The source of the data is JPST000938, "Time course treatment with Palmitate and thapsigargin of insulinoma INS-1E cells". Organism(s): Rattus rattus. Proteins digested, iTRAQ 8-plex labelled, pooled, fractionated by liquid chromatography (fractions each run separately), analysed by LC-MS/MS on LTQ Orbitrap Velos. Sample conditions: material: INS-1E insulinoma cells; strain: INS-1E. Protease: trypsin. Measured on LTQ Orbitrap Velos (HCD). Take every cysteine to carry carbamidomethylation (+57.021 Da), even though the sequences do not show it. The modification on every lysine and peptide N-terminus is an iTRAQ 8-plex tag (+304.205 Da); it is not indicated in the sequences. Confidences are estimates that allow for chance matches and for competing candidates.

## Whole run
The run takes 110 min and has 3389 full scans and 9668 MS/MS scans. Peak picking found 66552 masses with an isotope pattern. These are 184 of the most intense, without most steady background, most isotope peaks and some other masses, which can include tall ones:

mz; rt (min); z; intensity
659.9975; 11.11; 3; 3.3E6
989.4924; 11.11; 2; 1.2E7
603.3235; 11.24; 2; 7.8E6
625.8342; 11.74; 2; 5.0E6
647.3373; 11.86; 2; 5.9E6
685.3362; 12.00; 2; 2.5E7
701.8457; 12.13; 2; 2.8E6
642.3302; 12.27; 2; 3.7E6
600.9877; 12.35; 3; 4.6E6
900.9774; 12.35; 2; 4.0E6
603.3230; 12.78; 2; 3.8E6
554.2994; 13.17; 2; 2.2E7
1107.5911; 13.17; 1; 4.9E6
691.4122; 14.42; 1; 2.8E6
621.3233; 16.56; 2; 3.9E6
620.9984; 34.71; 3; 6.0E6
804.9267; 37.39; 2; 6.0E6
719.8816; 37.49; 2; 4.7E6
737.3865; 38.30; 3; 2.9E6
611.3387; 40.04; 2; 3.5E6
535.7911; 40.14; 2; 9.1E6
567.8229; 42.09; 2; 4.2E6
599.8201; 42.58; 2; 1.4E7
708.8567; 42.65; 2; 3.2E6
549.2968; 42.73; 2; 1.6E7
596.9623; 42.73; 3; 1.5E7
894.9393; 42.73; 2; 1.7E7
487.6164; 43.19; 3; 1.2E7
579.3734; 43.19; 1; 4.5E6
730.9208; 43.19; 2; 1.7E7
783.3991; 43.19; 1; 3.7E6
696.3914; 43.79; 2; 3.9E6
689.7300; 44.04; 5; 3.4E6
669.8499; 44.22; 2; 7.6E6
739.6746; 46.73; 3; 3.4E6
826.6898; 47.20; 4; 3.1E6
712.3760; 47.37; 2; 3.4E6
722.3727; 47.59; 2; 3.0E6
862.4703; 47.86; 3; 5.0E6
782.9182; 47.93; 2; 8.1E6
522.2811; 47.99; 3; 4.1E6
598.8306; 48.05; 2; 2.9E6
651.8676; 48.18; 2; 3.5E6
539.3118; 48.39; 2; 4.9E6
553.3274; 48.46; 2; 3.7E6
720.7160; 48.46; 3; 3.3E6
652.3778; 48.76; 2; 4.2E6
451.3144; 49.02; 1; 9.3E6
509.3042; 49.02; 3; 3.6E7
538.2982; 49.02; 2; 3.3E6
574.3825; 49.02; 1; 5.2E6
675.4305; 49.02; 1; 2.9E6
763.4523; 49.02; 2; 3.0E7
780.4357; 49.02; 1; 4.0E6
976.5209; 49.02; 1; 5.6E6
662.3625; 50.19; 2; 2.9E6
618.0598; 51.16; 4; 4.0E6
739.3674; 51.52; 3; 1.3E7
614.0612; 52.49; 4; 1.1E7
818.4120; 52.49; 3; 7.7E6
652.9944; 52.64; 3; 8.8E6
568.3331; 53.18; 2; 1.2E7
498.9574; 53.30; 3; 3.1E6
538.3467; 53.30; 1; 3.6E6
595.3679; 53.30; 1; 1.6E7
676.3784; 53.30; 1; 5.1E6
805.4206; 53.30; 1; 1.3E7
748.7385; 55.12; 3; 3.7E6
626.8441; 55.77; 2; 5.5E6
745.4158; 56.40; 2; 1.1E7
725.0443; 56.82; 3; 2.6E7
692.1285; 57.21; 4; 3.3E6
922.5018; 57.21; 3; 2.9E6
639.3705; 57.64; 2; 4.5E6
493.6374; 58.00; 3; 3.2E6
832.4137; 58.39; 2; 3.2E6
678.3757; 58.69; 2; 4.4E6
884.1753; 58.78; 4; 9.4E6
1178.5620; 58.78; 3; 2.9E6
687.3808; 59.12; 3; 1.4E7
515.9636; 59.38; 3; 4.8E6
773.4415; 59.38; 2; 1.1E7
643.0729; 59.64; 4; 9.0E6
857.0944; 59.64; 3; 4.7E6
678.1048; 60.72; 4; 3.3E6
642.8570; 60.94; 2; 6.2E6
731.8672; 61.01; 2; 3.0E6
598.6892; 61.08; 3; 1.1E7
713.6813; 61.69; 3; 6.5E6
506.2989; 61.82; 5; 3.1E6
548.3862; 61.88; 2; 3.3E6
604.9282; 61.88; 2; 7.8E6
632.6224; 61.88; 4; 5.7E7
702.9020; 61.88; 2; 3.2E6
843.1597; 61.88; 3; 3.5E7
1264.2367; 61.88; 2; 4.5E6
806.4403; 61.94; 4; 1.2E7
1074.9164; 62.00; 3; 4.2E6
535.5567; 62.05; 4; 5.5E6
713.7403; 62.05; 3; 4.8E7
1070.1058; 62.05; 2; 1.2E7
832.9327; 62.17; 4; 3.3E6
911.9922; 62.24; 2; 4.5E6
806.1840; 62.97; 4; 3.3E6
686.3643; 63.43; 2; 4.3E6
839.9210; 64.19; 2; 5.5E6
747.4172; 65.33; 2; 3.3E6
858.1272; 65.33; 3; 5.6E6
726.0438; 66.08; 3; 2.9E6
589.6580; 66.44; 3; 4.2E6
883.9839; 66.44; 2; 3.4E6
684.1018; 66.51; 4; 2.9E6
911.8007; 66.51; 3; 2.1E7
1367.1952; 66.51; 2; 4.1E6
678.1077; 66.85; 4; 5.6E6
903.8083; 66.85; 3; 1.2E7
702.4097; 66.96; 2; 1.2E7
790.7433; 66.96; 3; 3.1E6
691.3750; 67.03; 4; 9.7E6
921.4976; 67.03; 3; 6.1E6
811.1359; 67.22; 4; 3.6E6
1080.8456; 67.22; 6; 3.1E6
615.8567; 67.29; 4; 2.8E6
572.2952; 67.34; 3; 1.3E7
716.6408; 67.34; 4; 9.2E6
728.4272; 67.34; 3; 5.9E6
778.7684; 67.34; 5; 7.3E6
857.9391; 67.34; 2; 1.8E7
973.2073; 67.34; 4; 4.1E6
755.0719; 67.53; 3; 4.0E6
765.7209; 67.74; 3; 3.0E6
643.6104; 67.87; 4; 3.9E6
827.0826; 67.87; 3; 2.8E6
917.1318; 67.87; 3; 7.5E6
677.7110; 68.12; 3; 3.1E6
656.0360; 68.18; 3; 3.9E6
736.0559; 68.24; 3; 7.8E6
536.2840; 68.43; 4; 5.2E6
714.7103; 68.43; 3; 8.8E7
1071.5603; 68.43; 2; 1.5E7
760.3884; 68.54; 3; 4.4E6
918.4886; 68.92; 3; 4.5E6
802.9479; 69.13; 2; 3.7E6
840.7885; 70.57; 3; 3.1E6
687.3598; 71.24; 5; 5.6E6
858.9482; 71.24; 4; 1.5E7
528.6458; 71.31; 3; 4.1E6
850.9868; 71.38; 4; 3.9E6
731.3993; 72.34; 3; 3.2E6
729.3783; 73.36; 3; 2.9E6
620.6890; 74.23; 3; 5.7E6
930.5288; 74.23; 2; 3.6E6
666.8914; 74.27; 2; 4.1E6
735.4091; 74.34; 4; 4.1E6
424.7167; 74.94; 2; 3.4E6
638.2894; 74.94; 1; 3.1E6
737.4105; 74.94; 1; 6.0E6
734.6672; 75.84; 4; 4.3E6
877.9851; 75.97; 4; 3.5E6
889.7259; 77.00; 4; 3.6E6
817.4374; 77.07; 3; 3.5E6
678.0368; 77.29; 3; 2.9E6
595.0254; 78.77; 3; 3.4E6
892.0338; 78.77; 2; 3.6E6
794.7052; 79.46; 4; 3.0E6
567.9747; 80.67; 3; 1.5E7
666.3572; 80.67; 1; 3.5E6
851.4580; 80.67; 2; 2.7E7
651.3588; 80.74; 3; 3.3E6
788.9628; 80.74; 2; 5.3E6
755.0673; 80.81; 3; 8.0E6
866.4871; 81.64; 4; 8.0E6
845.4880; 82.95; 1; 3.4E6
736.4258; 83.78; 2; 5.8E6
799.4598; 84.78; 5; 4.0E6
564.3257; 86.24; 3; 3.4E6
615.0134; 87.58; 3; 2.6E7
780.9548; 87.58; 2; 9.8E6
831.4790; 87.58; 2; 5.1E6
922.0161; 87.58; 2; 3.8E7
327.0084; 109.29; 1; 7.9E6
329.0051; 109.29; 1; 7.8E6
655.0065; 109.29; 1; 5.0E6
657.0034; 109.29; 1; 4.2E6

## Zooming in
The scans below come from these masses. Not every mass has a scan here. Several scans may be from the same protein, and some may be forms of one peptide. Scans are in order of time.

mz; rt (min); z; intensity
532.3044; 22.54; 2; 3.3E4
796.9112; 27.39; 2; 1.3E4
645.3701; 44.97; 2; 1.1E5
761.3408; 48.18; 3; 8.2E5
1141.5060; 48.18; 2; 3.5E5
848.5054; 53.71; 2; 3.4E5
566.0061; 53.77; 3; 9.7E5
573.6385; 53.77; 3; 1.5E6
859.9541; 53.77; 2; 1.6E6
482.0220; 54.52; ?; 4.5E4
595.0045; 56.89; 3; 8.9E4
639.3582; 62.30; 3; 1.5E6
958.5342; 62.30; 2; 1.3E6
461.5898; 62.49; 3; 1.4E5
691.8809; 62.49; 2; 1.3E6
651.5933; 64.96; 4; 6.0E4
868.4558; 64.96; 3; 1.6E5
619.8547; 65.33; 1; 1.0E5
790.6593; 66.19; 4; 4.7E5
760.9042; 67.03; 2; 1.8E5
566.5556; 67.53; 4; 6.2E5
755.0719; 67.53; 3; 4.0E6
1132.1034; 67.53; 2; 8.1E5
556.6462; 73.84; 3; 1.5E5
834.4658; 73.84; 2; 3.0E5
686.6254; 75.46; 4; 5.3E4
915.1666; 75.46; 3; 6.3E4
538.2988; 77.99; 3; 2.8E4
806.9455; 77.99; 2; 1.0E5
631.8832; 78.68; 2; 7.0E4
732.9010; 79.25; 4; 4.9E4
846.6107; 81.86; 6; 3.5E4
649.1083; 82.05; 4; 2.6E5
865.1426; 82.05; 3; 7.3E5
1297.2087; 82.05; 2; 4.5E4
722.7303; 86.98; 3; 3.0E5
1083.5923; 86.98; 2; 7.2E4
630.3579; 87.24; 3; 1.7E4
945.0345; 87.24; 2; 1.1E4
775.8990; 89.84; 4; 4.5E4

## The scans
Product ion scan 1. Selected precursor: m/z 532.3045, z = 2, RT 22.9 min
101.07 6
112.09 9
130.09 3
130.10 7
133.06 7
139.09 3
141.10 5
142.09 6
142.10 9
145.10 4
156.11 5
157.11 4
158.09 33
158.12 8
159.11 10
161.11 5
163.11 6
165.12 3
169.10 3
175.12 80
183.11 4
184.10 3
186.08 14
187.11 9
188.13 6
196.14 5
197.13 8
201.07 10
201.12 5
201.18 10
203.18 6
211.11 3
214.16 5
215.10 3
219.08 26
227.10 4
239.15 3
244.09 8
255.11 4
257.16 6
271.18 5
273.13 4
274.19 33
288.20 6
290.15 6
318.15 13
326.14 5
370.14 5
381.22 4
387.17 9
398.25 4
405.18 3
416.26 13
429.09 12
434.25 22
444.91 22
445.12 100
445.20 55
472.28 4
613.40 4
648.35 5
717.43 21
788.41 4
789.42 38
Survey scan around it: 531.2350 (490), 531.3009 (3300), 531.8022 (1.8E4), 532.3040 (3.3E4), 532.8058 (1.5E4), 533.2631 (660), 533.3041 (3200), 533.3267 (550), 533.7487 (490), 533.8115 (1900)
Putative peptide: unassigned

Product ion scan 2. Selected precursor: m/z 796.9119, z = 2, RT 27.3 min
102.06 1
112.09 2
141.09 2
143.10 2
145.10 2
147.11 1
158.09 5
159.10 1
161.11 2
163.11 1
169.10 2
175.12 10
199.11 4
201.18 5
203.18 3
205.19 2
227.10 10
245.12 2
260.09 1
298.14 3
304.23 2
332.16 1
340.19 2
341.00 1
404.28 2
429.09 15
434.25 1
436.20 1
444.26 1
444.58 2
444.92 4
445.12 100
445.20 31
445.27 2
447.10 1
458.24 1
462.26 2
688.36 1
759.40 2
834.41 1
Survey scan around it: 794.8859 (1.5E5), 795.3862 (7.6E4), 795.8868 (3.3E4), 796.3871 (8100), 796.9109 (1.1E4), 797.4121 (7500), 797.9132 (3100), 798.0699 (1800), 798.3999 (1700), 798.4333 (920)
Putative peptide: VGNSGDAPELSSR
Confidence in the match: 90%
Could also be: none in contention
From: Leucine zipper protein 1 (Luzp1, Q9ESV1, Rattus norvegicus)
Fragment assignments:
- immonium E, 102.06
- immonium R-NH3, 112.09
- y1-NH3, 158.09
- y1, 175.12
- y2-NH3, 245.12
- y3-NH3, 332.16
- b1, 404.28
- y4-H2O, 444.26
- y4, 462.26
- y6, 688.36
- y7, 759.40
- b6, 834.41

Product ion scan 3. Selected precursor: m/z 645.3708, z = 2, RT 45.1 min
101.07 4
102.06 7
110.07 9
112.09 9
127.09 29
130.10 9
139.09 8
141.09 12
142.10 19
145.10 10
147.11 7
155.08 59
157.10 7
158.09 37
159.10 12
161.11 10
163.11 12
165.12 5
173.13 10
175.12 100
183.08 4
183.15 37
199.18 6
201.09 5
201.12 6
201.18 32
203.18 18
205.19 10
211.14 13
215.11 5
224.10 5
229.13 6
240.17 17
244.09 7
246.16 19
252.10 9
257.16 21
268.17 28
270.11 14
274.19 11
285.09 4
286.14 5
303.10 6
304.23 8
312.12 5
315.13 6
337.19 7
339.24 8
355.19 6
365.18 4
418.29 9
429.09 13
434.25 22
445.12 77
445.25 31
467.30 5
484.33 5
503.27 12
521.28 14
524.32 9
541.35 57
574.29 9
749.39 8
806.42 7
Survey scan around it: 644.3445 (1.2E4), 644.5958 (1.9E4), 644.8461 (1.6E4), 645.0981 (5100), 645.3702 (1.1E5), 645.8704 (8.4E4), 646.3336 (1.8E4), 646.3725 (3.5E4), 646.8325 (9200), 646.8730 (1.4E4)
Putative peptide: ESLDGPIVR
Confidence in the match: 99%
Could also be: none in contention
From: Serine/threonine-protein kinase/endoribonuclease IRE1 (Ern1, A0A0G2K2H4, Rattus norvegicus)
Fragment assignments:
- immonium E, 102.06
- immonium R-NH3, 112.09
- y1-NH3, 158.09
- y1, 175.12
- y2-NH3, 257.16
- internal GPI, 268.17
- internal DGP, 270.11
- y2, 274.19
- internal LDG, 286.14
- b1, 434.25
- y4-NH3, 467.30
- y4, 484.33
- b2-H2O, 503.27
- b2, 521.28
- y5-NH3, 524.32
- y5, 541.35
- b4, 749.39
- b5, 806.42

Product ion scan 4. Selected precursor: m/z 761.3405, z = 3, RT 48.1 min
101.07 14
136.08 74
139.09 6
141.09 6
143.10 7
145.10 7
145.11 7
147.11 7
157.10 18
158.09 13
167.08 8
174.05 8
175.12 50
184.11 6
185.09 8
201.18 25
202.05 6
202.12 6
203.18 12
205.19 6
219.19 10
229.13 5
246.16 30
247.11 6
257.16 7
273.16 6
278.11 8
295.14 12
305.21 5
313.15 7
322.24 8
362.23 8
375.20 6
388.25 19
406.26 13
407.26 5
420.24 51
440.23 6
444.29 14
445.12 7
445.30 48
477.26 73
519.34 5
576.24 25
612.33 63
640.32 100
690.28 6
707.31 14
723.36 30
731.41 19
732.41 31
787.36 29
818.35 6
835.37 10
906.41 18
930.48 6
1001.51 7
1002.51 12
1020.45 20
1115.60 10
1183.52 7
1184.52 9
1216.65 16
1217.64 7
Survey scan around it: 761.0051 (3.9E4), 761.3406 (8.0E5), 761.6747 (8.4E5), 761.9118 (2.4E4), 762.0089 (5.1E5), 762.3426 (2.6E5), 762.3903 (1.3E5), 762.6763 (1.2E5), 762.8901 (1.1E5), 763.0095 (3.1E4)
Putative peptide: DGYM(+15.99)PSQYNAQNW(+31.99)EAR
Confidence in the match: 90%
Could also be: none in contention
From: Glutathione synthetase (Gss, P46413, Rattus norvegicus)
Fragment assignments:
- immonium Q, 101.07
- immonium Y, 136.08
- internal PS-CO, 157.10
- y1-NH3, 158.09
- internal PS-H2O, 167.08
- y1, 175.12
- internal PS, 185.09
- y2-NH3, 229.13
- y2, 246.16
- internal YN, 278.11
- internal PSQ-H2O, 295.14
- intact tag, 305.21
- internal PSQ, 313.15
- y3, 375.20
- b1, 420.24
- b2, 477.26
- y4-NH3, 576.24
- a3, 612.33
- b3, 640.32
- y5-NH3, 690.28
- y5, 707.31
- b4-CH4SO, 723.36
- b4, 787.36
- y6-NH3, 818.35
- y6, 835.37
- y7, 906.41
- y8, 1020.45
- y9, 1183.52
- y9 isotope, 1184.52

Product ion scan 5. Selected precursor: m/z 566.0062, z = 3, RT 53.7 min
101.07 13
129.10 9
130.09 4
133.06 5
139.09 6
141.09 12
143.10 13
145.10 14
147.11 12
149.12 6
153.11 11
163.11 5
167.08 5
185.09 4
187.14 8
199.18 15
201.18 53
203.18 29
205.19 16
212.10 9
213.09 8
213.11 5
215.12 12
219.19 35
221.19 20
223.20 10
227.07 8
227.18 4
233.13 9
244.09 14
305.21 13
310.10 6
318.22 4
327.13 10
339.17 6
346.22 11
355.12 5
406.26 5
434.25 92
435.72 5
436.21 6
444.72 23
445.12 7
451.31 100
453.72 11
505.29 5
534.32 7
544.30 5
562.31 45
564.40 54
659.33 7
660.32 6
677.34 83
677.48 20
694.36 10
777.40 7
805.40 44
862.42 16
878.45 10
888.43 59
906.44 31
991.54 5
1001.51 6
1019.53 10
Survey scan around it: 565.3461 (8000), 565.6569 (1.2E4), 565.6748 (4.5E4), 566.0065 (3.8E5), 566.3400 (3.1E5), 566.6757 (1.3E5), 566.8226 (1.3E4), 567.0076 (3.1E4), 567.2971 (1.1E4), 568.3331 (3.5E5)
Putative peptide: EQDQTLLLK
Confidence in the match: 99%
Could also be: none in contention
From: Cytoplasmic linker associated protein 1 (Clasp1, F1LNQ9, Rattus norvegicus)
Fragment assignments:
- immonium Q, 101.07
- internal LL-CO, 199.18
- internal LL, 227.18
- internal QD, 244.09
- intact tag, 305.21
- a1, 406.26
- b1, 434.25
- y1, 451.31
- a2, 534.32
- b2-H2O, 544.30
- b2, 562.31
- y2, 564.40
- b3-H2O, 659.33
- b3-NH3, 660.32
- b3, 677.34
- y3, 677.48
- a4, 777.40
- b4, 805.40
- a5, 878.45
- b5-H2O, 888.43
- b5, 906.44
- a6, 991.54
- b6-H2O, 1001.51
- b6, 1019.53

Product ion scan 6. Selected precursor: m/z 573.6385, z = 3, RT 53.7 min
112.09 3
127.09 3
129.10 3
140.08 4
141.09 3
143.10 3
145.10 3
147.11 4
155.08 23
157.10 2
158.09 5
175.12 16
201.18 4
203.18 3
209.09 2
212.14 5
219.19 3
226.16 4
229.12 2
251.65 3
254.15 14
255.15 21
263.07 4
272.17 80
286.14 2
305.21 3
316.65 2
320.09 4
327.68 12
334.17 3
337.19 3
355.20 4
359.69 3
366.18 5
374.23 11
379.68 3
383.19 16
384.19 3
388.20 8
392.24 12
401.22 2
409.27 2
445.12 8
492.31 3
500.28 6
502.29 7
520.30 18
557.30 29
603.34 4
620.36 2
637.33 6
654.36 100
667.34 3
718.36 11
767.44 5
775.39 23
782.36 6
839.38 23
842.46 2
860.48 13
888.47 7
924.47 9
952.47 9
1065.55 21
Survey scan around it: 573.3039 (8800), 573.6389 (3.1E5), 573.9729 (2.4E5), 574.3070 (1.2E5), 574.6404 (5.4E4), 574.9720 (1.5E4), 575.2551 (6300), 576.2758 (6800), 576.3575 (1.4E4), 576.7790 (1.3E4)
Putative peptide: SQM(+15.99)DGLIPGVEPR
Confidence in the match: 99%
Could also be: none in contention
From: Nucleolar protein 58 (Nop58, Q9QZ86, Rattus norvegicus)
Fragment assignments:
- immonium R-NH3, 112.09
- internal PG-CO, 127.09
- internal GV-CO, 129.10
- internal PG, 155.08
- internal GV, 157.10
- y1-NH3, 158.09
- y1, 175.12
- internal VE, 229.12
- internal PGV, 254.15
- y2-NH3, 255.15
- internal M(+15.99)D, 263.07
- y2, 272.17
- internal DGL, 286.14
- intact tag, 305.21
- internal M(+15.99)DG, 320.09
- y6 2+, 327.68
- internal PGVE, 383.19
- y3-NH3, 384.19
- b1, 392.24
- y3, 401.22
- a2, 492.31
- y4, 500.28
- b2-H2O, 502.29
- b2, 520.30
- y5, 557.30
- b3-CH4SO, 603.34
- y6-NH3, 637.33
- y6, 654.36
- b3, 667.34
- b4-CH4SO, 718.36
- y7, 767.44
- b5-CH4SO, 775.39
- b4, 782.36
- b5, 839.38
- b6-CH4SO, 888.47
- a6, 924.47
- b6, 952.47
- b7, 1065.55

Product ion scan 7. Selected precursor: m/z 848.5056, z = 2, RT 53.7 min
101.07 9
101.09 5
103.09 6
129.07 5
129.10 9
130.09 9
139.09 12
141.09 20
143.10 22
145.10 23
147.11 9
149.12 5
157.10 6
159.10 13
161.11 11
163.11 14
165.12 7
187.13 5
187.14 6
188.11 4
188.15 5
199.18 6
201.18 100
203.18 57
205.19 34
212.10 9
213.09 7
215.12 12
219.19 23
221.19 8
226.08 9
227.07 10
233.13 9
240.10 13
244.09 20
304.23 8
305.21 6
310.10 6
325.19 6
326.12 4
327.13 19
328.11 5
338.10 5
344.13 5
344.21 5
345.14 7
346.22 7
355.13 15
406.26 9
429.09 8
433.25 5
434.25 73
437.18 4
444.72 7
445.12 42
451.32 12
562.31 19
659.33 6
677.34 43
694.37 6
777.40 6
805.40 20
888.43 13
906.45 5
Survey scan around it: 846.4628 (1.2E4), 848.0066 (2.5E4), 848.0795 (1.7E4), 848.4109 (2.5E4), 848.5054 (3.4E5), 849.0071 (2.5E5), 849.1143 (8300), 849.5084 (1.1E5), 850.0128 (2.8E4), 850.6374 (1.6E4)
The same neutral mass as scan 5, in a different charge state and at about the same time. The peaks in common include that scan's b1, b2, b3, b4, b5 and y1.
Putative peptide: EQDQTLLLK
Confidence in the match: 99%
Could also be: none in contention
From: Cytoplasmic linker associated protein 1 (Clasp1, F1LNQ9, Rattus norvegicus)
Fragment assignments:
- immonium Q, 101.07
- intact tag, 305.21
- internal DQT-H2O, 327.13
- internal DQT, 345.14
- a1, 406.26
- b1, 434.25
- y1, 451.32
- b2, 562.31
- b3-H2O, 659.33
- b3, 677.34
- a4, 777.40
- b4, 805.40
- b5-H2O, 888.43
- b5, 906.45

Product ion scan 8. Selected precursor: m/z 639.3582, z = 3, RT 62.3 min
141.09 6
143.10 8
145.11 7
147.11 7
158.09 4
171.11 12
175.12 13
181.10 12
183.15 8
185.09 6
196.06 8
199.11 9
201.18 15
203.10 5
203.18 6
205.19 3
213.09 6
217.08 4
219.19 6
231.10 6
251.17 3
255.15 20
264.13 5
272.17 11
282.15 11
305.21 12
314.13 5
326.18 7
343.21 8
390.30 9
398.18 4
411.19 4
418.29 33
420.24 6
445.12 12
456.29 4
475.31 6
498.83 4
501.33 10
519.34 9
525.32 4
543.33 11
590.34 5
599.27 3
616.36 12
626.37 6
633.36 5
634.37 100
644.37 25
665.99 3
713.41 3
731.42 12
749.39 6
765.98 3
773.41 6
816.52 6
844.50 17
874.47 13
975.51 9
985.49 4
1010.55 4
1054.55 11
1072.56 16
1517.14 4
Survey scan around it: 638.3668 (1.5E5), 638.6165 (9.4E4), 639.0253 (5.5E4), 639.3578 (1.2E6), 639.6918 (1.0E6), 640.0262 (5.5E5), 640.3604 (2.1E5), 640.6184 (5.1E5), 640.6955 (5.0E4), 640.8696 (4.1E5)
Putative peptide: LTDPIPTTETSIAPR
Confidence in the match: 99%
Could also be: none in contention
From: RCG55996 (rCG_55996, A6IAZ6, Rattus norvegicus)
Fragment assignments:
- y1-NH3, 158.09
- internal PT-CO, 171.11
- y1, 175.12
- internal PT-H2O, 181.10
- internal DP-CO, 185.09
- internal PT, 199.11
- internal TT, 203.10
- internal DP, 213.09
- internal TD, 217.08
- internal TE, 231.10
- y2-NH3, 255.15
- y2, 272.17
- intact tag, 305.21
- internal TDP, 314.13
- y3-NH3, 326.18
- y3, 343.21
- a1, 390.30
- b1, 418.29
- y4, 456.29
- b2-H2O, 501.33
- b2, 519.34
- y5-H2O, 525.32
- y5, 543.33
- b3-H2O, 616.36
- y6-H2O, 626.37
- precursor-H2O 3+, 633.36
- b3, 634.37
- y6, 644.37
- b4-H2O, 713.41
- b4, 731.42
- y7, 773.41
- a5, 816.52
- b5, 844.50
- y8, 874.47
- y9, 975.51
- y10-H2O, 1054.55
- y10, 1072.56

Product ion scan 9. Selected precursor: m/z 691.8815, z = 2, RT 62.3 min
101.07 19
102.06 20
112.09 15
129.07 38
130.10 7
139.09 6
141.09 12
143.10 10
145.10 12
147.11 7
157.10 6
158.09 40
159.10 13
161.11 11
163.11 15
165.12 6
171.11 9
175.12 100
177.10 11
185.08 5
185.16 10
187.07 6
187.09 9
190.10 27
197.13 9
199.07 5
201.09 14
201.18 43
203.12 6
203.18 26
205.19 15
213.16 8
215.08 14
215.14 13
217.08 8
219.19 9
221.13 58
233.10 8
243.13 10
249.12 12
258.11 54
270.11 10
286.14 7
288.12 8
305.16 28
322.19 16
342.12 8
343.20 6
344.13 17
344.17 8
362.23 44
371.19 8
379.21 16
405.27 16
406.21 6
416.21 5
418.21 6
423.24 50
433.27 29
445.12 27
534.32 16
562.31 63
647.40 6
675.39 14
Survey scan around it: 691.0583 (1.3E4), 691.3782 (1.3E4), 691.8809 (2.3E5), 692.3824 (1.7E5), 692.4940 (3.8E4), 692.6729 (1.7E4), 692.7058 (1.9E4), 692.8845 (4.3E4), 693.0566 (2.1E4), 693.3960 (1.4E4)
Putative peptide: GAEIVADTFR
Confidence in the match: 99%
Could also be: none in contention
From: Putative hydrolase DDAH2 (Ddah2, Q6MG60, Rattus norvegicus)
Fragment assignments:
- immonium E, 102.06
- immonium R-NH3, 112.09
- y1-NH3, 158.09
- y1, 175.12
- internal ADT-H2O, 270.11
- internal VAD, 286.14
- internal ADT, 288.12
- y5 2+, 305.16
- y2, 322.19
- b1, 362.23
- a2, 405.27
- y3-NH3, 406.21
- y3, 423.24
- b2, 433.27
- a3, 534.32
- b3, 562.31
- a4, 647.40
- b4, 675.39

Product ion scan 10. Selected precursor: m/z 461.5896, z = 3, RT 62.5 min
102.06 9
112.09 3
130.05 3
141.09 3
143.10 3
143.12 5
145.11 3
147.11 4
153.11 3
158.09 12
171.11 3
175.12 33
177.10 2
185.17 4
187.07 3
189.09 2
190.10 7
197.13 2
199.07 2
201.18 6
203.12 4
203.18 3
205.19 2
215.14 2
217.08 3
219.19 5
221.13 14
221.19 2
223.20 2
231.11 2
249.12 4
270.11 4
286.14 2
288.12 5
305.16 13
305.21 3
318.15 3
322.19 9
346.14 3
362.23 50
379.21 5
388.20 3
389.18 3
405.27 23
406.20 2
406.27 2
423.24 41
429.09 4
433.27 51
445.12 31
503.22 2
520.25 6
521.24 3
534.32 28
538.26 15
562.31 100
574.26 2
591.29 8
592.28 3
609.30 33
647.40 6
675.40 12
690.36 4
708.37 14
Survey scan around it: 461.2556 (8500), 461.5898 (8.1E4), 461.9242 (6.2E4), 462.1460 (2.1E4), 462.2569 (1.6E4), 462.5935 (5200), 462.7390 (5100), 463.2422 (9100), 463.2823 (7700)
Same neutral mass as scan 9, in a different charge state and at about the same time. The peaks in common include scan 9's b1, b2, b3, b4, y1, y2 and y3.
Putative peptide: GAEIVADTFR
Confidence in the match: 99%
Could also be: none in contention
From: Putative hydrolase DDAH2 (Ddah2, Q6MG60, Rattus norvegicus)
Fragment assignments:
- immonium E, 102.06
- immonium R-NH3, 112.09
- internal VA-CO, 143.12
- y1-NH3, 158.09
- internal VA, 171.11
- y1, 175.12
- internal AD, 187.07
- internal DT-CO, 189.09
- internal DT-H2O, 199.07
- y3-H2O 2+, 203.12
- internal DT, 217.08
- internal TF-CO, 221.13
- internal TF-H2O, 231.11
- internal TF, 249.12
- internal ADT-H2O, 270.11
- internal VAD, 286.14
- internal ADT, 288.12
- intact tag, 305.21
- y2, 322.19
- b1, 362.23
- a2, 405.27
- a2 isotope, 406.27
- y3, 423.24
- b2, 433.27
- y4-H2O, 520.25
- y4-NH3, 521.24
- a3, 534.32
- y4, 538.26
- b3, 562.31
- y5-H2O, 591.29
- y5-NH3, 592.28
- y5, 609.30
- a4, 647.40
- b4, 675.40
- y6-H2O, 690.36
- y6, 708.37

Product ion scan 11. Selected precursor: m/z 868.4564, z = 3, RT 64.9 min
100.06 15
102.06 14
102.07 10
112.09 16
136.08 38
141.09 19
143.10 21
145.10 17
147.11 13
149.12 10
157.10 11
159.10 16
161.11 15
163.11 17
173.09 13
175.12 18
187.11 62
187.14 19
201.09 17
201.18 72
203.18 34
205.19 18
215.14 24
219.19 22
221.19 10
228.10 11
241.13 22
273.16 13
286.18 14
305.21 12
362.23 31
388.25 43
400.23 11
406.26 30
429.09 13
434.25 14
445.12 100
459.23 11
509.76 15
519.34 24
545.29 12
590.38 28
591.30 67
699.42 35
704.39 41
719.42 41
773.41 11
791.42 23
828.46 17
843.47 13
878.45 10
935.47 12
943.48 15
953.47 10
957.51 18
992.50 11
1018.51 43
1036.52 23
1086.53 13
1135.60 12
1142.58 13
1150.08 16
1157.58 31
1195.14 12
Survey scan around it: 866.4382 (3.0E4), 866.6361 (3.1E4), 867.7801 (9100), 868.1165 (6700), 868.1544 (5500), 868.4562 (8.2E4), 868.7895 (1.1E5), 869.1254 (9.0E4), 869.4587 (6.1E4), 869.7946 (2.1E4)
Putative peptide: TLAEINASRADAEEEAATRIPA
Confidence in the match: 90%
Could also be: none in contention
From: Isoform 2B of Cytoplasmic dynein 1 intermediate chain 2 (Dync1i2, Q62871-2, Rattus norvegicus) (or a close relative)
Fragment assignments:
- immonium E, 102.06
- immonium R-NH3, 112.09
- y2, 187.11
- intact tag, 305.21
- internal AATR, 400.23
- b1, 406.26
- b2, 519.34
- b3, 590.38
- y7, 699.42
- b4, 719.42
- y8, 828.46
- y9, 957.51
- y10, 1086.53
- y11, 1157.58

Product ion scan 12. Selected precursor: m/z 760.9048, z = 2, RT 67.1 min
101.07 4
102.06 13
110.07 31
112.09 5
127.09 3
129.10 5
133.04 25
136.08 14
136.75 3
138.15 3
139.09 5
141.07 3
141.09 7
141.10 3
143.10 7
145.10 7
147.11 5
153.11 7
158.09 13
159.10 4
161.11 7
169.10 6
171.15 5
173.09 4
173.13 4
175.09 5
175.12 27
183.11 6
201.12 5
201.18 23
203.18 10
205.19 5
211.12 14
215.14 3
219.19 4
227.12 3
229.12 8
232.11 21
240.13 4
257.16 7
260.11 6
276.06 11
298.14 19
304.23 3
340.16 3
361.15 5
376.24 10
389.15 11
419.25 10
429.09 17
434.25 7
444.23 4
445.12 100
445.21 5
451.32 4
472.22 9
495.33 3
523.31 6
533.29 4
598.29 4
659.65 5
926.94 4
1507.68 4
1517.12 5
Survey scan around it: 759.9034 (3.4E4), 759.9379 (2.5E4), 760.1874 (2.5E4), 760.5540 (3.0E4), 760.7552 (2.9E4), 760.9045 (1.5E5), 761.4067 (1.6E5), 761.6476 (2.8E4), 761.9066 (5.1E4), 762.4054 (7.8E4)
Putative peptide: no confident match

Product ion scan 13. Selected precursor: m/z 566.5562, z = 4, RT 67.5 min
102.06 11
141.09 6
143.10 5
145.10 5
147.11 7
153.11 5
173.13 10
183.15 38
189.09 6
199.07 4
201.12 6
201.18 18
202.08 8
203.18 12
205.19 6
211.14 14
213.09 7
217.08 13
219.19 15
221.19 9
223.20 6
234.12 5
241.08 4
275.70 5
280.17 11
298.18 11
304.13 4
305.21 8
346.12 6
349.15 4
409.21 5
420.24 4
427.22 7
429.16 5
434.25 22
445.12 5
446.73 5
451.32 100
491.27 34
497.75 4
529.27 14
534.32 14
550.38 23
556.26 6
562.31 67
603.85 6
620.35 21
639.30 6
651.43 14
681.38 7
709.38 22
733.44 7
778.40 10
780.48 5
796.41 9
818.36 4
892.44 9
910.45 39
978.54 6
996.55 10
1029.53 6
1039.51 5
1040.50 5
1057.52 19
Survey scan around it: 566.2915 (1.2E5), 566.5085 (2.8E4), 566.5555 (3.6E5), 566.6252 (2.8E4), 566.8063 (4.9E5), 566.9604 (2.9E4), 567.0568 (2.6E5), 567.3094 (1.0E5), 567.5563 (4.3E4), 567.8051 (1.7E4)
Putative peptide: EGAFSNFPISEETVK
Confidence in the match: 99%
Could also be: none in contention
From: Nucleolar RNA helicase 2 (Ddx21, Q3B8Q1, Rattus norvegicus)
Fragment assignments:
- immonium E, 102.06
- internal IS-CO, 173.13
- internal PI-CO, 183.15
- internal SE-CO, 189.09
- internal SE-H2O, 199.07
- internal IS, 201.12
- internal SN, 202.08
- internal PI, 211.14
- internal SE, 217.08
- y2 2+, 275.70
- internal PIS-H2O, 280.17
- internal PIS, 298.18
- intact tag, 305.21
- internal SEE, 346.12
- internal FSN, 349.15
- internal PISE, 427.22
- b1, 434.25
- y1, 451.32
- b2, 491.27
- a3, 534.32
- y2, 550.38
- internal PISEE, 556.26
- b3, 562.31
- y8 2+, 603.85
- y3, 651.43
- a4, 681.38
- b4, 709.38
- b5-H2O, 778.40
- b5, 796.41
- b6-H2O, 892.44
- b6, 910.45
- y6-H2O, 978.54
- y6, 996.55
- a7, 1029.53
- b7-H2O, 1039.51
- b7-H2O isotope, 1040.50
- b7, 1057.52

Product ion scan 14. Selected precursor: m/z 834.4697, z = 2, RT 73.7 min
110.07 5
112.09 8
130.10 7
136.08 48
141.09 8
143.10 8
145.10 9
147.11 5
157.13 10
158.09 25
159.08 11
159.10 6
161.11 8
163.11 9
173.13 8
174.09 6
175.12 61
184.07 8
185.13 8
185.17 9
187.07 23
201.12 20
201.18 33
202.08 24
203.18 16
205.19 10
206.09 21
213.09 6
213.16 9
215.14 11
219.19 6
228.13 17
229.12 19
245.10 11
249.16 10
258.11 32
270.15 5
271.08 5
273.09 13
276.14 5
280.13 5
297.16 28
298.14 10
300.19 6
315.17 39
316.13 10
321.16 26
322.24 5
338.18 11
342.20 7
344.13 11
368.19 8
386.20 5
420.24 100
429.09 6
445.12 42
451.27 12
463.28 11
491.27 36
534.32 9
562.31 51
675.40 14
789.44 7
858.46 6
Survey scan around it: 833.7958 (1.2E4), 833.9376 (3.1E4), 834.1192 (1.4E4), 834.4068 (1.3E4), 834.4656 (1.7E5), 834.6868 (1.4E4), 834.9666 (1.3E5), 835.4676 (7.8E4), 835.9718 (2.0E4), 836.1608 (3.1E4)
Putative peptide: DAAINSLVEIYR
Confidence in the match: 99%
Could also be: none in contention
From: Cytoplasmic linker associated protein 1 (Clasp1, F1LNQ9, Rattus norvegicus)
Fragment assignments:
- immonium R-NH3, 112.09
- immonium Y, 136.08
- internal AI-CO, 157.13
- y1-NH3, 158.09
- internal SL-CO, 173.13
- internal NS-CO, 174.09
- y1, 175.12
- internal NS-H2O, 184.07
- internal AI, 185.13
- internal LV-CO, 185.17
- internal SL, 201.12
- internal NS, 202.08
- internal LV, 213.16
- internal IN, 228.13
- internal VE, 229.12
- internal INS-H2O, 297.16
- internal SLV, 300.19
- internal INS, 315.17
- y2-NH3, 321.16
- y2, 338.18
- internal LVE, 342.20
- internal AINS, 386.20
- b1, 420.24
- y3, 451.27
- a2, 463.28
- b2, 491.27
- a3, 534.32
- b3, 562.31
- b4, 675.40
- b5, 789.44
- b6-H2O, 858.46

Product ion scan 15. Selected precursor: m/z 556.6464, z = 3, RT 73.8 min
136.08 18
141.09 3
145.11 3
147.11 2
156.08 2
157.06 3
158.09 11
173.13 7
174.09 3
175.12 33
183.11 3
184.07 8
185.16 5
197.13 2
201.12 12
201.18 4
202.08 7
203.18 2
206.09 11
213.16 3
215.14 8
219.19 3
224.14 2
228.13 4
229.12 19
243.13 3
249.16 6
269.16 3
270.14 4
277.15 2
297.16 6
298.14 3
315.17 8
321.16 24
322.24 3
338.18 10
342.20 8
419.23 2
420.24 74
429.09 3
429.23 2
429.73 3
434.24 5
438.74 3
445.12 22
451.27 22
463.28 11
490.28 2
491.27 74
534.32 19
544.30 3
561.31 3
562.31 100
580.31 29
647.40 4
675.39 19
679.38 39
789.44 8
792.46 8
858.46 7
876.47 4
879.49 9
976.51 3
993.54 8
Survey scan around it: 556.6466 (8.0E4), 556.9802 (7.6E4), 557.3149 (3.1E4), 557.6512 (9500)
The same neutral mass as scan 14, at another charge and at about the same time. Shared peaks include that scan's b1, b2, b3, b4, b5, y1, y2 and y3.
Putative peptide: DAAINSLVEIYR
Confidence in the match: 99%
Could also be: none in contention
From: Cytoplasmic linker associated protein 1 (Clasp1, F1LNQ9, Rattus norvegicus)
Fragment assignments:
- immonium Y, 136.08
- y1-NH3, 158.09
- internal SL-CO, 173.13
- internal NS-CO, 174.09
- y1, 175.12
- internal SL-H2O, 183.11
- internal NS-H2O, 184.07
- internal LV-CO, 185.16
- internal SL, 201.12
- internal NS, 202.08
- internal LV, 213.16
- internal EI-CO, 215.14
- internal IN, 228.13
- internal VE, 229.12
- internal EI, 243.13
- internal IY-CO, 249.16
- internal IY, 277.15
- internal INS-H2O, 297.16
- internal INS, 315.17
- y2-NH3, 321.16
- y2, 338.18
- internal LVE, 342.20
- b1, 420.24
- internal SLVE, 429.23
- y3-NH3, 434.24
- y3, 451.27
- a2, 463.28
- b2, 491.27
- a3, 534.32
- b3-H2O, 544.30
- b3, 562.31
- y4, 580.31
- a4, 647.40
- b4, 675.39
- y5, 679.38
- b5, 789.44
- y6, 792.46
- b6-H2O, 858.46
- b6, 876.47
- y7, 879.49
- y8-NH3, 976.51
- y8, 993.54

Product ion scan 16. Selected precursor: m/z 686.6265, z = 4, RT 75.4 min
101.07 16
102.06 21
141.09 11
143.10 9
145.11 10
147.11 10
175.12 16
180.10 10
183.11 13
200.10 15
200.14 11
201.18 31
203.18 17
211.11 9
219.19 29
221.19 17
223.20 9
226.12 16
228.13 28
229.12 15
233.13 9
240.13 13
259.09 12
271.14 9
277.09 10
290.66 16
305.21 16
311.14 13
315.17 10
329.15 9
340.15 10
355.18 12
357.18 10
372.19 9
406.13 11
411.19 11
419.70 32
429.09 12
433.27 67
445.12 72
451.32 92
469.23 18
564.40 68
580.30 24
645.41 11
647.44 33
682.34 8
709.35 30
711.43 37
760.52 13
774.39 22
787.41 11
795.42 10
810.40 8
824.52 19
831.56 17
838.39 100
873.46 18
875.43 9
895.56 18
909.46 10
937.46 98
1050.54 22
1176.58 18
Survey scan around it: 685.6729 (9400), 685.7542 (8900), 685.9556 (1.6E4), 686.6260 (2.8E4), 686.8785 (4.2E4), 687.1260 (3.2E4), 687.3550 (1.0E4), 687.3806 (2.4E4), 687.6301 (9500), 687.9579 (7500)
Putative peptide: QM(+15.99)EEVLGSVQVEAQALM(+15.99)LK
Confidence in the match: 99%
Could also be: none in contention
From: Tetratricopeptide repeat protein 5 (Ttc5, Q5BK48, Rattus norvegicus)
Fragment assignments:
- immonium Q, 101.07
- immonium E, 102.06
- internal AQ, 200.10
- internal VQ-CO, 200.14
- internal EV-H2O, 211.11
- internal VQ, 228.13
- internal EV, 229.12
- internal EE, 259.09
- internal AQA, 271.14
- internal M(+15.99)E, 277.09
- intact tag, 305.21
- internal EAQ-H2O, 311.14
- internal SVQ, 315.17
- internal EAQ, 329.15
- internal QVE, 357.18
- internal GSVQ, 372.19
- internal M(+15.99)EE, 406.13
- b1, 433.27
- y1, 451.32
- y2, 564.40
- b2, 580.30
- y3-CH4SO, 647.44
- b3, 709.35
- y3, 711.43
- y4-CH4SO, 760.52
- b4-CH4SO, 774.39
- a4, 810.40
- y4, 824.52
- y5-CH4SO, 831.56
- b4, 838.39
- b5-CH4SO, 873.46
- y5, 895.56
- a5, 909.46
- b5, 937.46
- b6, 1050.54
- b8-H2O, 1176.58

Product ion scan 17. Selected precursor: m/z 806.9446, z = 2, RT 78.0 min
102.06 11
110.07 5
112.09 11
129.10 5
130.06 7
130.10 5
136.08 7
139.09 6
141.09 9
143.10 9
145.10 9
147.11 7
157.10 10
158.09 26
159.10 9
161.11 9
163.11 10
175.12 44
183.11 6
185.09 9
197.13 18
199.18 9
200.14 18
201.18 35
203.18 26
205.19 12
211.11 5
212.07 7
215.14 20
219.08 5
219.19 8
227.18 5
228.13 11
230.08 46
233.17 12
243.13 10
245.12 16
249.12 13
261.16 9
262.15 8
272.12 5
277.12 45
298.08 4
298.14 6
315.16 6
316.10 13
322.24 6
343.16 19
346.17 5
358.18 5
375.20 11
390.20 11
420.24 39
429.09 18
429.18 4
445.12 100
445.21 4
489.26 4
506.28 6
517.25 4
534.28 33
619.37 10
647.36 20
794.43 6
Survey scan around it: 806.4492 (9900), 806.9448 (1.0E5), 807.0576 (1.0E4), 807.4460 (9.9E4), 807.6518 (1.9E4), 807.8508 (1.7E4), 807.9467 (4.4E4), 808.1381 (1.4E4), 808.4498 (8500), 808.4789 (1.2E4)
Putative peptide: DNLFEIITTSR
Confidence in the match: 99%
Could also be: none in contention
From: RCG43087, isoform CRA_a (Plekha2, A6IW22, Rattus norvegicus)
Fragment assignments:
- immonium E, 102.06
- immonium R-NH3, 112.09
- y1-NH3, 158.09
- y1, 175.12
- y2-NH3, 245.12
- y2, 262.15
- y3-NH3, 346.17
- internal NLF, 375.20
- internal LFE, 390.20
- b1, 420.24
- a2, 506.28
- b2-NH3, 517.25
- b2, 534.28
- a3, 619.37
- b3, 647.36
- b4, 794.43

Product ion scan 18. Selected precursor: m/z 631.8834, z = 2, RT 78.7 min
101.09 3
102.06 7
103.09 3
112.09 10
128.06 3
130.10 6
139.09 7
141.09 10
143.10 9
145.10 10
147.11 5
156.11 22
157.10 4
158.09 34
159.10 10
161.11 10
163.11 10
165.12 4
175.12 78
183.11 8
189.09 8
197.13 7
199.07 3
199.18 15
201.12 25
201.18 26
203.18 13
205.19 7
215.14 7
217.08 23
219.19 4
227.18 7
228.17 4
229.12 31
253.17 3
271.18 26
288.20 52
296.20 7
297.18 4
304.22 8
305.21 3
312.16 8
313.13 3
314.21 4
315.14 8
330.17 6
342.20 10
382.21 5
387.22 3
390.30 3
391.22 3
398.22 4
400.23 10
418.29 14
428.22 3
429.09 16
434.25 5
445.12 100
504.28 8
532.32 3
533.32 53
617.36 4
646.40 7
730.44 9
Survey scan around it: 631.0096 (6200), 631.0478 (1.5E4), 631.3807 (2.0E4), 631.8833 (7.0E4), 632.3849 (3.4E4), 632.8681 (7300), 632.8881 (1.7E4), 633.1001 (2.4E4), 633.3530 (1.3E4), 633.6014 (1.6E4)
Putative peptide: LDLISELR
Confidence in the match: 99%
Could also be: none in contention
From: WASH complex subunit 4 (Washc4, A0ABK0LHS6, Rattus norvegicus)
Fragment assignments:
- immonium E, 102.06
- immonium R-NH3, 112.09
- y1-NH3, 158.09
- y1, 175.12
- y2-NH3, 271.18
- y2, 288.20
- internal LIS-H2O, 296.20
- intact tag, 305.21
- internal ISE-H2O, 312.16
- internal LIS, 314.21
- internal ISE, 330.17
- internal DLI, 342.20
- a1, 390.30
- y3-NH3, 400.23
- b1, 418.29
- y4, 504.28
- b2, 533.32
- y5, 617.36
- b3, 646.40
- y6, 730.44

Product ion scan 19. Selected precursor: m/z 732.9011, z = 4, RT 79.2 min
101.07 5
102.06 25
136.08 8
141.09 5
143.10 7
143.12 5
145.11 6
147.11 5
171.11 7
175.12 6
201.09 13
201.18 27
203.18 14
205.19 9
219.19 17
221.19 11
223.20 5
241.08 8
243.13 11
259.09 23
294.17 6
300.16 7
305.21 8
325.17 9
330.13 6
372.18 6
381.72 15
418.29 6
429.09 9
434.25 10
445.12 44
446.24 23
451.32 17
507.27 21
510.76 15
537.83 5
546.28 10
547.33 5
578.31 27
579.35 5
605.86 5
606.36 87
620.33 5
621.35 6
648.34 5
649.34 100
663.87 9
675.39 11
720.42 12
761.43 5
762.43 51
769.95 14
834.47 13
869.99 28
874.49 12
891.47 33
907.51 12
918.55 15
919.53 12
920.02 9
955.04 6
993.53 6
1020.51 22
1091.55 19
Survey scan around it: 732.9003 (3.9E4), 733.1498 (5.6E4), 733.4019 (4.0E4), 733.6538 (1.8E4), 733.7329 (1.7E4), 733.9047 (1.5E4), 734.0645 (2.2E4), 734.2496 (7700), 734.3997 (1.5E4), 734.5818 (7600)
Putative peptide: SDAALEEAVAEVLDHRPIEQK
Confidence in the match: 99%
Could also be: none in contention
From: Exopolyphosphatase PRUNE1 (Prune1, Q6AYG3, Rattus norvegicus)
Fragment assignments:
- immonium Q, 101.07
- immonium E, 102.06
- internal AV-CO, 143.12
- internal AV, 171.11
- internal EA, 201.09
- internal EE-H2O, 241.08
- internal LE, 243.13
- internal EE, 259.09
- internal HR, 294.17
- internal EAV, 300.16
- intact tag, 305.21
- internal EEA, 330.13
- internal LEE, 372.18
- y1, 451.32
- b2, 507.27
- y6 2+, 537.83
- b3, 578.31
- y7 2+, 606.36
- a4, 621.35
- b4, 649.34
- y8 2+, 663.87
- y9 2+, 720.42
- b5, 762.43
- y10 2+, 769.95
- y11 2+, 834.47
- y12 2+, 869.99
- b6, 891.47
- y5, 918.55
- y14 2+, 955.04
- b7, 1020.51
- b8, 1091.55

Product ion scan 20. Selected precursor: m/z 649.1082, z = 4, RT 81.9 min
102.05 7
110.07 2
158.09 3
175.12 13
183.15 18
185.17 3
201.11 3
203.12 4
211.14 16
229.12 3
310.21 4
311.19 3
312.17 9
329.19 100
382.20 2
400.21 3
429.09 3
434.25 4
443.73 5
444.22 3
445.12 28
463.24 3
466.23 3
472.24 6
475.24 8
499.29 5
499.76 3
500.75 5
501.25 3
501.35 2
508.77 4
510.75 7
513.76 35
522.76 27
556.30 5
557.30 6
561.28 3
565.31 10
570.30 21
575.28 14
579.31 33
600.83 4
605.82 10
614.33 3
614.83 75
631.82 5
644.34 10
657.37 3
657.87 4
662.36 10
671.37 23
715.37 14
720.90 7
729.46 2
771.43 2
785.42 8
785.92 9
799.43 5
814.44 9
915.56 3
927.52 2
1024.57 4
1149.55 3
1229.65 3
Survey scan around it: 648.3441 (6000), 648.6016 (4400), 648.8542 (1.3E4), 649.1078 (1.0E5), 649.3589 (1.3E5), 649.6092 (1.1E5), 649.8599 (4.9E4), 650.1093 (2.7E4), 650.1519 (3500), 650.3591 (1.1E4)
Putative peptide: EVEHSGTLALVEPLVASLDPGR
Confidence in the match: 99%
Could also be: none in contention
From: NAD(+) hydrolase SARM1 (Sarm1, D3ZUM2, Rattus norvegicus)
Fragment assignments:
- immonium E, 102.05
- immonium H, 110.07
- y1-NH3, 158.09
- y1, 175.12
- internal PL-CO, 183.15
- internal PL, 211.14
- internal VE, 229.12
- internal PLV, 310.21
- y3-H2O, 311.19
- y3-NH3, 312.17
- y3, 329.19
- b4 2+, 400.21
- b1, 434.25
- b5 2+, 443.73
- y4, 444.22
- b6-H2O 2+, 463.24
- b6 2+, 472.24
- b7-H2O 2+, 513.76
- b7 2+, 522.76
- y5, 557.30
- b8-H2O 2+, 570.30
- b8 2+, 579.31
- b9-H2O 2+, 605.82
- b9 2+, 614.83
- y6, 644.34
- b3, 662.36
- b10 2+, 671.37
- y7, 715.37
- b11 2+, 720.90
- a4, 771.43
- b12 2+, 785.42
- b12 2+ isotope, 785.92
- b4, 799.43
- y8, 814.44
- y9, 927.52
- y10, 1024.57

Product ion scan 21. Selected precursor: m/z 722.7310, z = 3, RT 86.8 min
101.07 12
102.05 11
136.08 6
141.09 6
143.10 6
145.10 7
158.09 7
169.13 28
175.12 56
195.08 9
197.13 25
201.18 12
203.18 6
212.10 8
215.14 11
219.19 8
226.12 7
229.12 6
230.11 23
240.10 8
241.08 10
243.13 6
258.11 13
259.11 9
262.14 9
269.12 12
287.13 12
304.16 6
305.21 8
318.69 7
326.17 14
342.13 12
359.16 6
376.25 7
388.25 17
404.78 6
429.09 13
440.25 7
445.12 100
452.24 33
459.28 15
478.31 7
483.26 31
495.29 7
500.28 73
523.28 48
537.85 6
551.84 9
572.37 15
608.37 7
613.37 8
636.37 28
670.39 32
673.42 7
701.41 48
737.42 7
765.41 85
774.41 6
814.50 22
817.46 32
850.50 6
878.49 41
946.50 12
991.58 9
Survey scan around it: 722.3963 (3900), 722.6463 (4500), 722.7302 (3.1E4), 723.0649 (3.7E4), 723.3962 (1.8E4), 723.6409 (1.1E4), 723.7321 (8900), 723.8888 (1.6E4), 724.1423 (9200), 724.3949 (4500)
Putative peptide: M(+15.99)ALELLTQEFGIPVER
Confidence in the match: 99%
Could also be: none in contention
From: Alanine--tRNA ligase, cytoplasmic (Aars1, P50475, Rattus norvegicus)
Fragment assignments:
- immonium Q, 101.07
- immonium E, 102.05
- y1-NH3, 158.09
- internal PV-CO, 169.13
- y1, 175.12
- internal PV, 197.13
- internal TQ-H2O, 212.10
- internal LT, 215.14
- internal VE, 229.12
- internal TQ, 230.11
- internal QE-H2O, 240.10
- internal LE, 243.13
- internal QE, 258.11
- y2-NH3, 287.13
- y2, 304.16
- intact tag, 305.21
- internal PVE, 326.17
- internal TQE, 359.16
- b1, 452.24
- b2-CH4SO, 459.28
- y4-NH3, 483.26
- a2, 495.29
- y4, 500.28
- b2, 523.28
- b3-CH4SO, 572.37
- a3, 608.37
- y5, 613.37
- b3, 636.37
- y6, 670.39
- b4-CH4SO, 701.41
- a4, 737.42
- b4, 765.41
- b5-CH4SO, 814.50
- y7, 817.46
- a5, 850.50
- b5, 878.49
- y8, 946.50
- b6, 991.58

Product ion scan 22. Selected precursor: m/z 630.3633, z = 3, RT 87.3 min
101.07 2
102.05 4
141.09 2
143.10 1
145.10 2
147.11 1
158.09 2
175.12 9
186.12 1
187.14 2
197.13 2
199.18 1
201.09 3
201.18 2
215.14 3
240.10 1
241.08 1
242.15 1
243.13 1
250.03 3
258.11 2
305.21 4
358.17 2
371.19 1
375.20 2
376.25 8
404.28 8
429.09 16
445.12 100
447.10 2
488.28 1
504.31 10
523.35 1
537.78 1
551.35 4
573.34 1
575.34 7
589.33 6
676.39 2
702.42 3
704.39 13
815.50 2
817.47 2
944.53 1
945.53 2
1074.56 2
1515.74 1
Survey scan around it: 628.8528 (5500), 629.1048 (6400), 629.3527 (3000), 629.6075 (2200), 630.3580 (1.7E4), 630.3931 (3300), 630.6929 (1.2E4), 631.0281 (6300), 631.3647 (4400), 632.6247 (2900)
Putative peptide: AQAELQELLTIAER
Confidence in the match: 90%
Could also be: none in contention
From: [histone H3]-trimethyl-L-lysine(4) demethylase (Kdm5c, A0ABK0LYB6, Rattus norvegicus)
Fragment assignments:
- immonium Q, 101.07
- immonium E, 102.05
- y1-NH3, 158.09
- y1, 175.12
- intact tag, 305.21
- y3-NH3, 358.17
- internal ELQ, 371.19
- y3, 375.20
- b1, 376.25
- y4, 488.28
- b2, 504.31
- b3, 575.34
- y5, 589.33
- a4, 676.39
- y6, 702.42
- b4, 704.39
- y7, 815.50
- b5, 817.47
- y8, 944.53
- b6, 945.53
- b7, 1074.56

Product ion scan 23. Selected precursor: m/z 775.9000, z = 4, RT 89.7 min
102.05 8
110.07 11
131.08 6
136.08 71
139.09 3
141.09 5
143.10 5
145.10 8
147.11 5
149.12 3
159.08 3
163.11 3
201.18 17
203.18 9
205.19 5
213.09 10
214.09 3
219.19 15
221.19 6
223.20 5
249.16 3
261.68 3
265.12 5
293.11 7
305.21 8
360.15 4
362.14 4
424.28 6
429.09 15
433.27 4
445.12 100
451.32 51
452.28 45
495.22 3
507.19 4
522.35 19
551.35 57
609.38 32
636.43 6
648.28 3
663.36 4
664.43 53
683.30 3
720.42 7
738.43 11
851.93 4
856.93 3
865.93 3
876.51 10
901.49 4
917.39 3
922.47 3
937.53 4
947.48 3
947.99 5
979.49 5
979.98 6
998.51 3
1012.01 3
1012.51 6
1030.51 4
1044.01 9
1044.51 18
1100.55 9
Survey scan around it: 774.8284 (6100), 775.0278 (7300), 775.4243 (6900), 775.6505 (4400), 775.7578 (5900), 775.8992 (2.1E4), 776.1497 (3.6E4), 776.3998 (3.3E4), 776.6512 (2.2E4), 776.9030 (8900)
Putative peptide: FVIPDFM(+15.99)SFTSHIDELYESAK
Confidence in the match: 99%
Could also be: none in contention
From: Glutaminase kidney isoform, mitochondrial (Gls, P13264, Rattus norvegicus)
Fragment assignments:
- immonium E, 102.05
- immonium H, 110.07
- internal SA-CO, 131.08
- immonium Y, 136.08
- internal SA, 159.08
- internal PD, 213.09
- internal PD isotope, 214.09
- y2 2+, 261.68
- internal YE-CO, 265.12
- internal YE, 293.11
- intact tag, 305.21
- internal PDF, 360.15
- a1, 424.28
- y1, 451.32
- b1, 452.28
- internal HIDE, 495.22
- internal PDFM(+15.99), 507.19
- y2, 522.35
- b2, 551.35
- y3, 609.38
- a3, 636.43
- b3, 664.43
- y4-H2O, 720.42
- y4, 738.43
- b5, 876.51
- y5, 901.49
- y13 2+, 922.47
- b14 2+, 979.49
- b14 2+ isotope, 979.98
- y15-H2O 2+, 1030.51
- b15 2+, 1044.01
- b15 2+ isotope, 1044.51
- b16 2+, 1100.55

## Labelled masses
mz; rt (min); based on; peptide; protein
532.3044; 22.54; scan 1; unknown; -
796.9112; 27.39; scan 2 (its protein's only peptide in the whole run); VGNSGDAPELSSR; Luzp1 (rests on one peptide)
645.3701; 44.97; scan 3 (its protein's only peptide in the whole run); ESLDGPIVR; Ern1 (rests on one peptide)
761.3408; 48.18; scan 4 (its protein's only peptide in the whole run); DGYM(+15.99)PSQYNAQNW(+31.99)EAR; Gss (rests on one peptide)
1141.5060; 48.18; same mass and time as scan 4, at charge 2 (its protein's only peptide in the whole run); DGYM(+15.99)PSQYNAQNW(+31.99)EAR; Gss (rests on one peptide)
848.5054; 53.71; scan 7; EQDQTLLLK; Clasp1
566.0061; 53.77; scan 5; EQDQTLLLK; Clasp1
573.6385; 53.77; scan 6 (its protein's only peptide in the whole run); SQM(+15.99)DGLIPGVEPR; Nop58 (rests on one peptide)
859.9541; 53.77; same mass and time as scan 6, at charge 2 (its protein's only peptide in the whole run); SQM(+15.99)DGLIPGVEPR; Nop58 (rests on one peptide)
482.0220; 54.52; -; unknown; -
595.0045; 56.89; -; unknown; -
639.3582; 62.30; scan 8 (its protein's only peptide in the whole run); LTDPIPTTETSIAPR; RCG55996 (A6IAZ6) (rests on one peptide)
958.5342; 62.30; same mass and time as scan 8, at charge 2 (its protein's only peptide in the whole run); LTDPIPTTETSIAPR; RCG55996 (A6IAZ6) (rests on one peptide)
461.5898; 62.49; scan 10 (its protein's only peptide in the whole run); GAEIVADTFR; Ddah2 (rests on one peptide)
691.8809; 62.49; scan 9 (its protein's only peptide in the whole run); GAEIVADTFR; Ddah2 (rests on one peptide)
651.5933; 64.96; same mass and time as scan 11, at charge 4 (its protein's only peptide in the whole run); TLAEINASRADAEEEAATRIPA; Dync1i2 (or a close relative) (rests on one peptide)
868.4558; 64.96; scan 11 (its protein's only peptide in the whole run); TLAEINASRADAEEEAATRIPA; Dync1i2 (or a close relative) (rests on one peptide)
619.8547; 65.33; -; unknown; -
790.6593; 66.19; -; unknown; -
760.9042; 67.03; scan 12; unknown; -
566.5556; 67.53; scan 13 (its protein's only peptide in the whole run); EGAFSNFPISEETVK; Ddx21 (rests on one peptide)
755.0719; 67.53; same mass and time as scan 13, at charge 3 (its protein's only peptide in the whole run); EGAFSNFPISEETVK; Ddx21 (rests on one peptide)
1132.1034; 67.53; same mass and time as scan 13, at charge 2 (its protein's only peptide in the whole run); EGAFSNFPISEETVK; Ddx21 (rests on one peptide)
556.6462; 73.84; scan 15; DAAINSLVEIYR; Clasp1
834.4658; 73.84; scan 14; DAAINSLVEIYR; Clasp1
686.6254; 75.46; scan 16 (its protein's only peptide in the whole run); QM(+15.99)EEVLGSVQVEAQALM(+15.99)LK; Ttc5 (rests on one peptide)
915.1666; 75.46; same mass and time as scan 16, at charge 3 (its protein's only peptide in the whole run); QM(+15.99)EEVLGSVQVEAQALM(+15.99)LK; Ttc5 (rests on one peptide)
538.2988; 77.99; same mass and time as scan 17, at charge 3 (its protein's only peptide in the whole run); DNLFEIITTSR; Plekha2 (rests on one peptide)
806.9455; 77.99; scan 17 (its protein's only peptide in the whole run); DNLFEIITTSR; Plekha2 (rests on one peptide)
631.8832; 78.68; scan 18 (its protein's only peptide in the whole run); LDLISELR; Washc4 (rests on one peptide)
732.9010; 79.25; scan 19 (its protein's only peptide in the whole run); SDAALEEAVAEVLDHRPIEQK; Prune1 (rests on one peptide)
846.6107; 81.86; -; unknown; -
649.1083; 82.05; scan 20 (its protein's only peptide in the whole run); EVEHSGTLALVEPLVASLDPGR; Sarm1 (rests on one peptide)
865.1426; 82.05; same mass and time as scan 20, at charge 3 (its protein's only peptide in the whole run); EVEHSGTLALVEPLVASLDPGR; Sarm1 (rests on one peptide)
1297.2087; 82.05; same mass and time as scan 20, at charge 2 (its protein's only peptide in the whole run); EVEHSGTLALVEPLVASLDPGR; Sarm1 (rests on one peptide)
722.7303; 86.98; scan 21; M(+15.99)ALELLTQEFGIPVER; Aars1
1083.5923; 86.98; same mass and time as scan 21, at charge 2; M(+15.99)ALELLTQEFGIPVER; Aars1
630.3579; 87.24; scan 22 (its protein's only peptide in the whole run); AQAELQELLTIAER; Kdm5c (rests on one peptide)
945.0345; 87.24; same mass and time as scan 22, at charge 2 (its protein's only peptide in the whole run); AQAELQELLTIAER; Kdm5c (rests on one peptide)
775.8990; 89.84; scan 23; FVIPDFM(+15.99)SFTSHIDELYESAK; Gls

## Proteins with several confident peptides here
- Scans 5, 7, 14 and 15: 2 peptides of Cytoplasmic linker associated protein 1 (Clasp1, F1LNQ9, Rattus norvegicus). These scans cover residues 109-117 and 185-196 of its 1578 residues.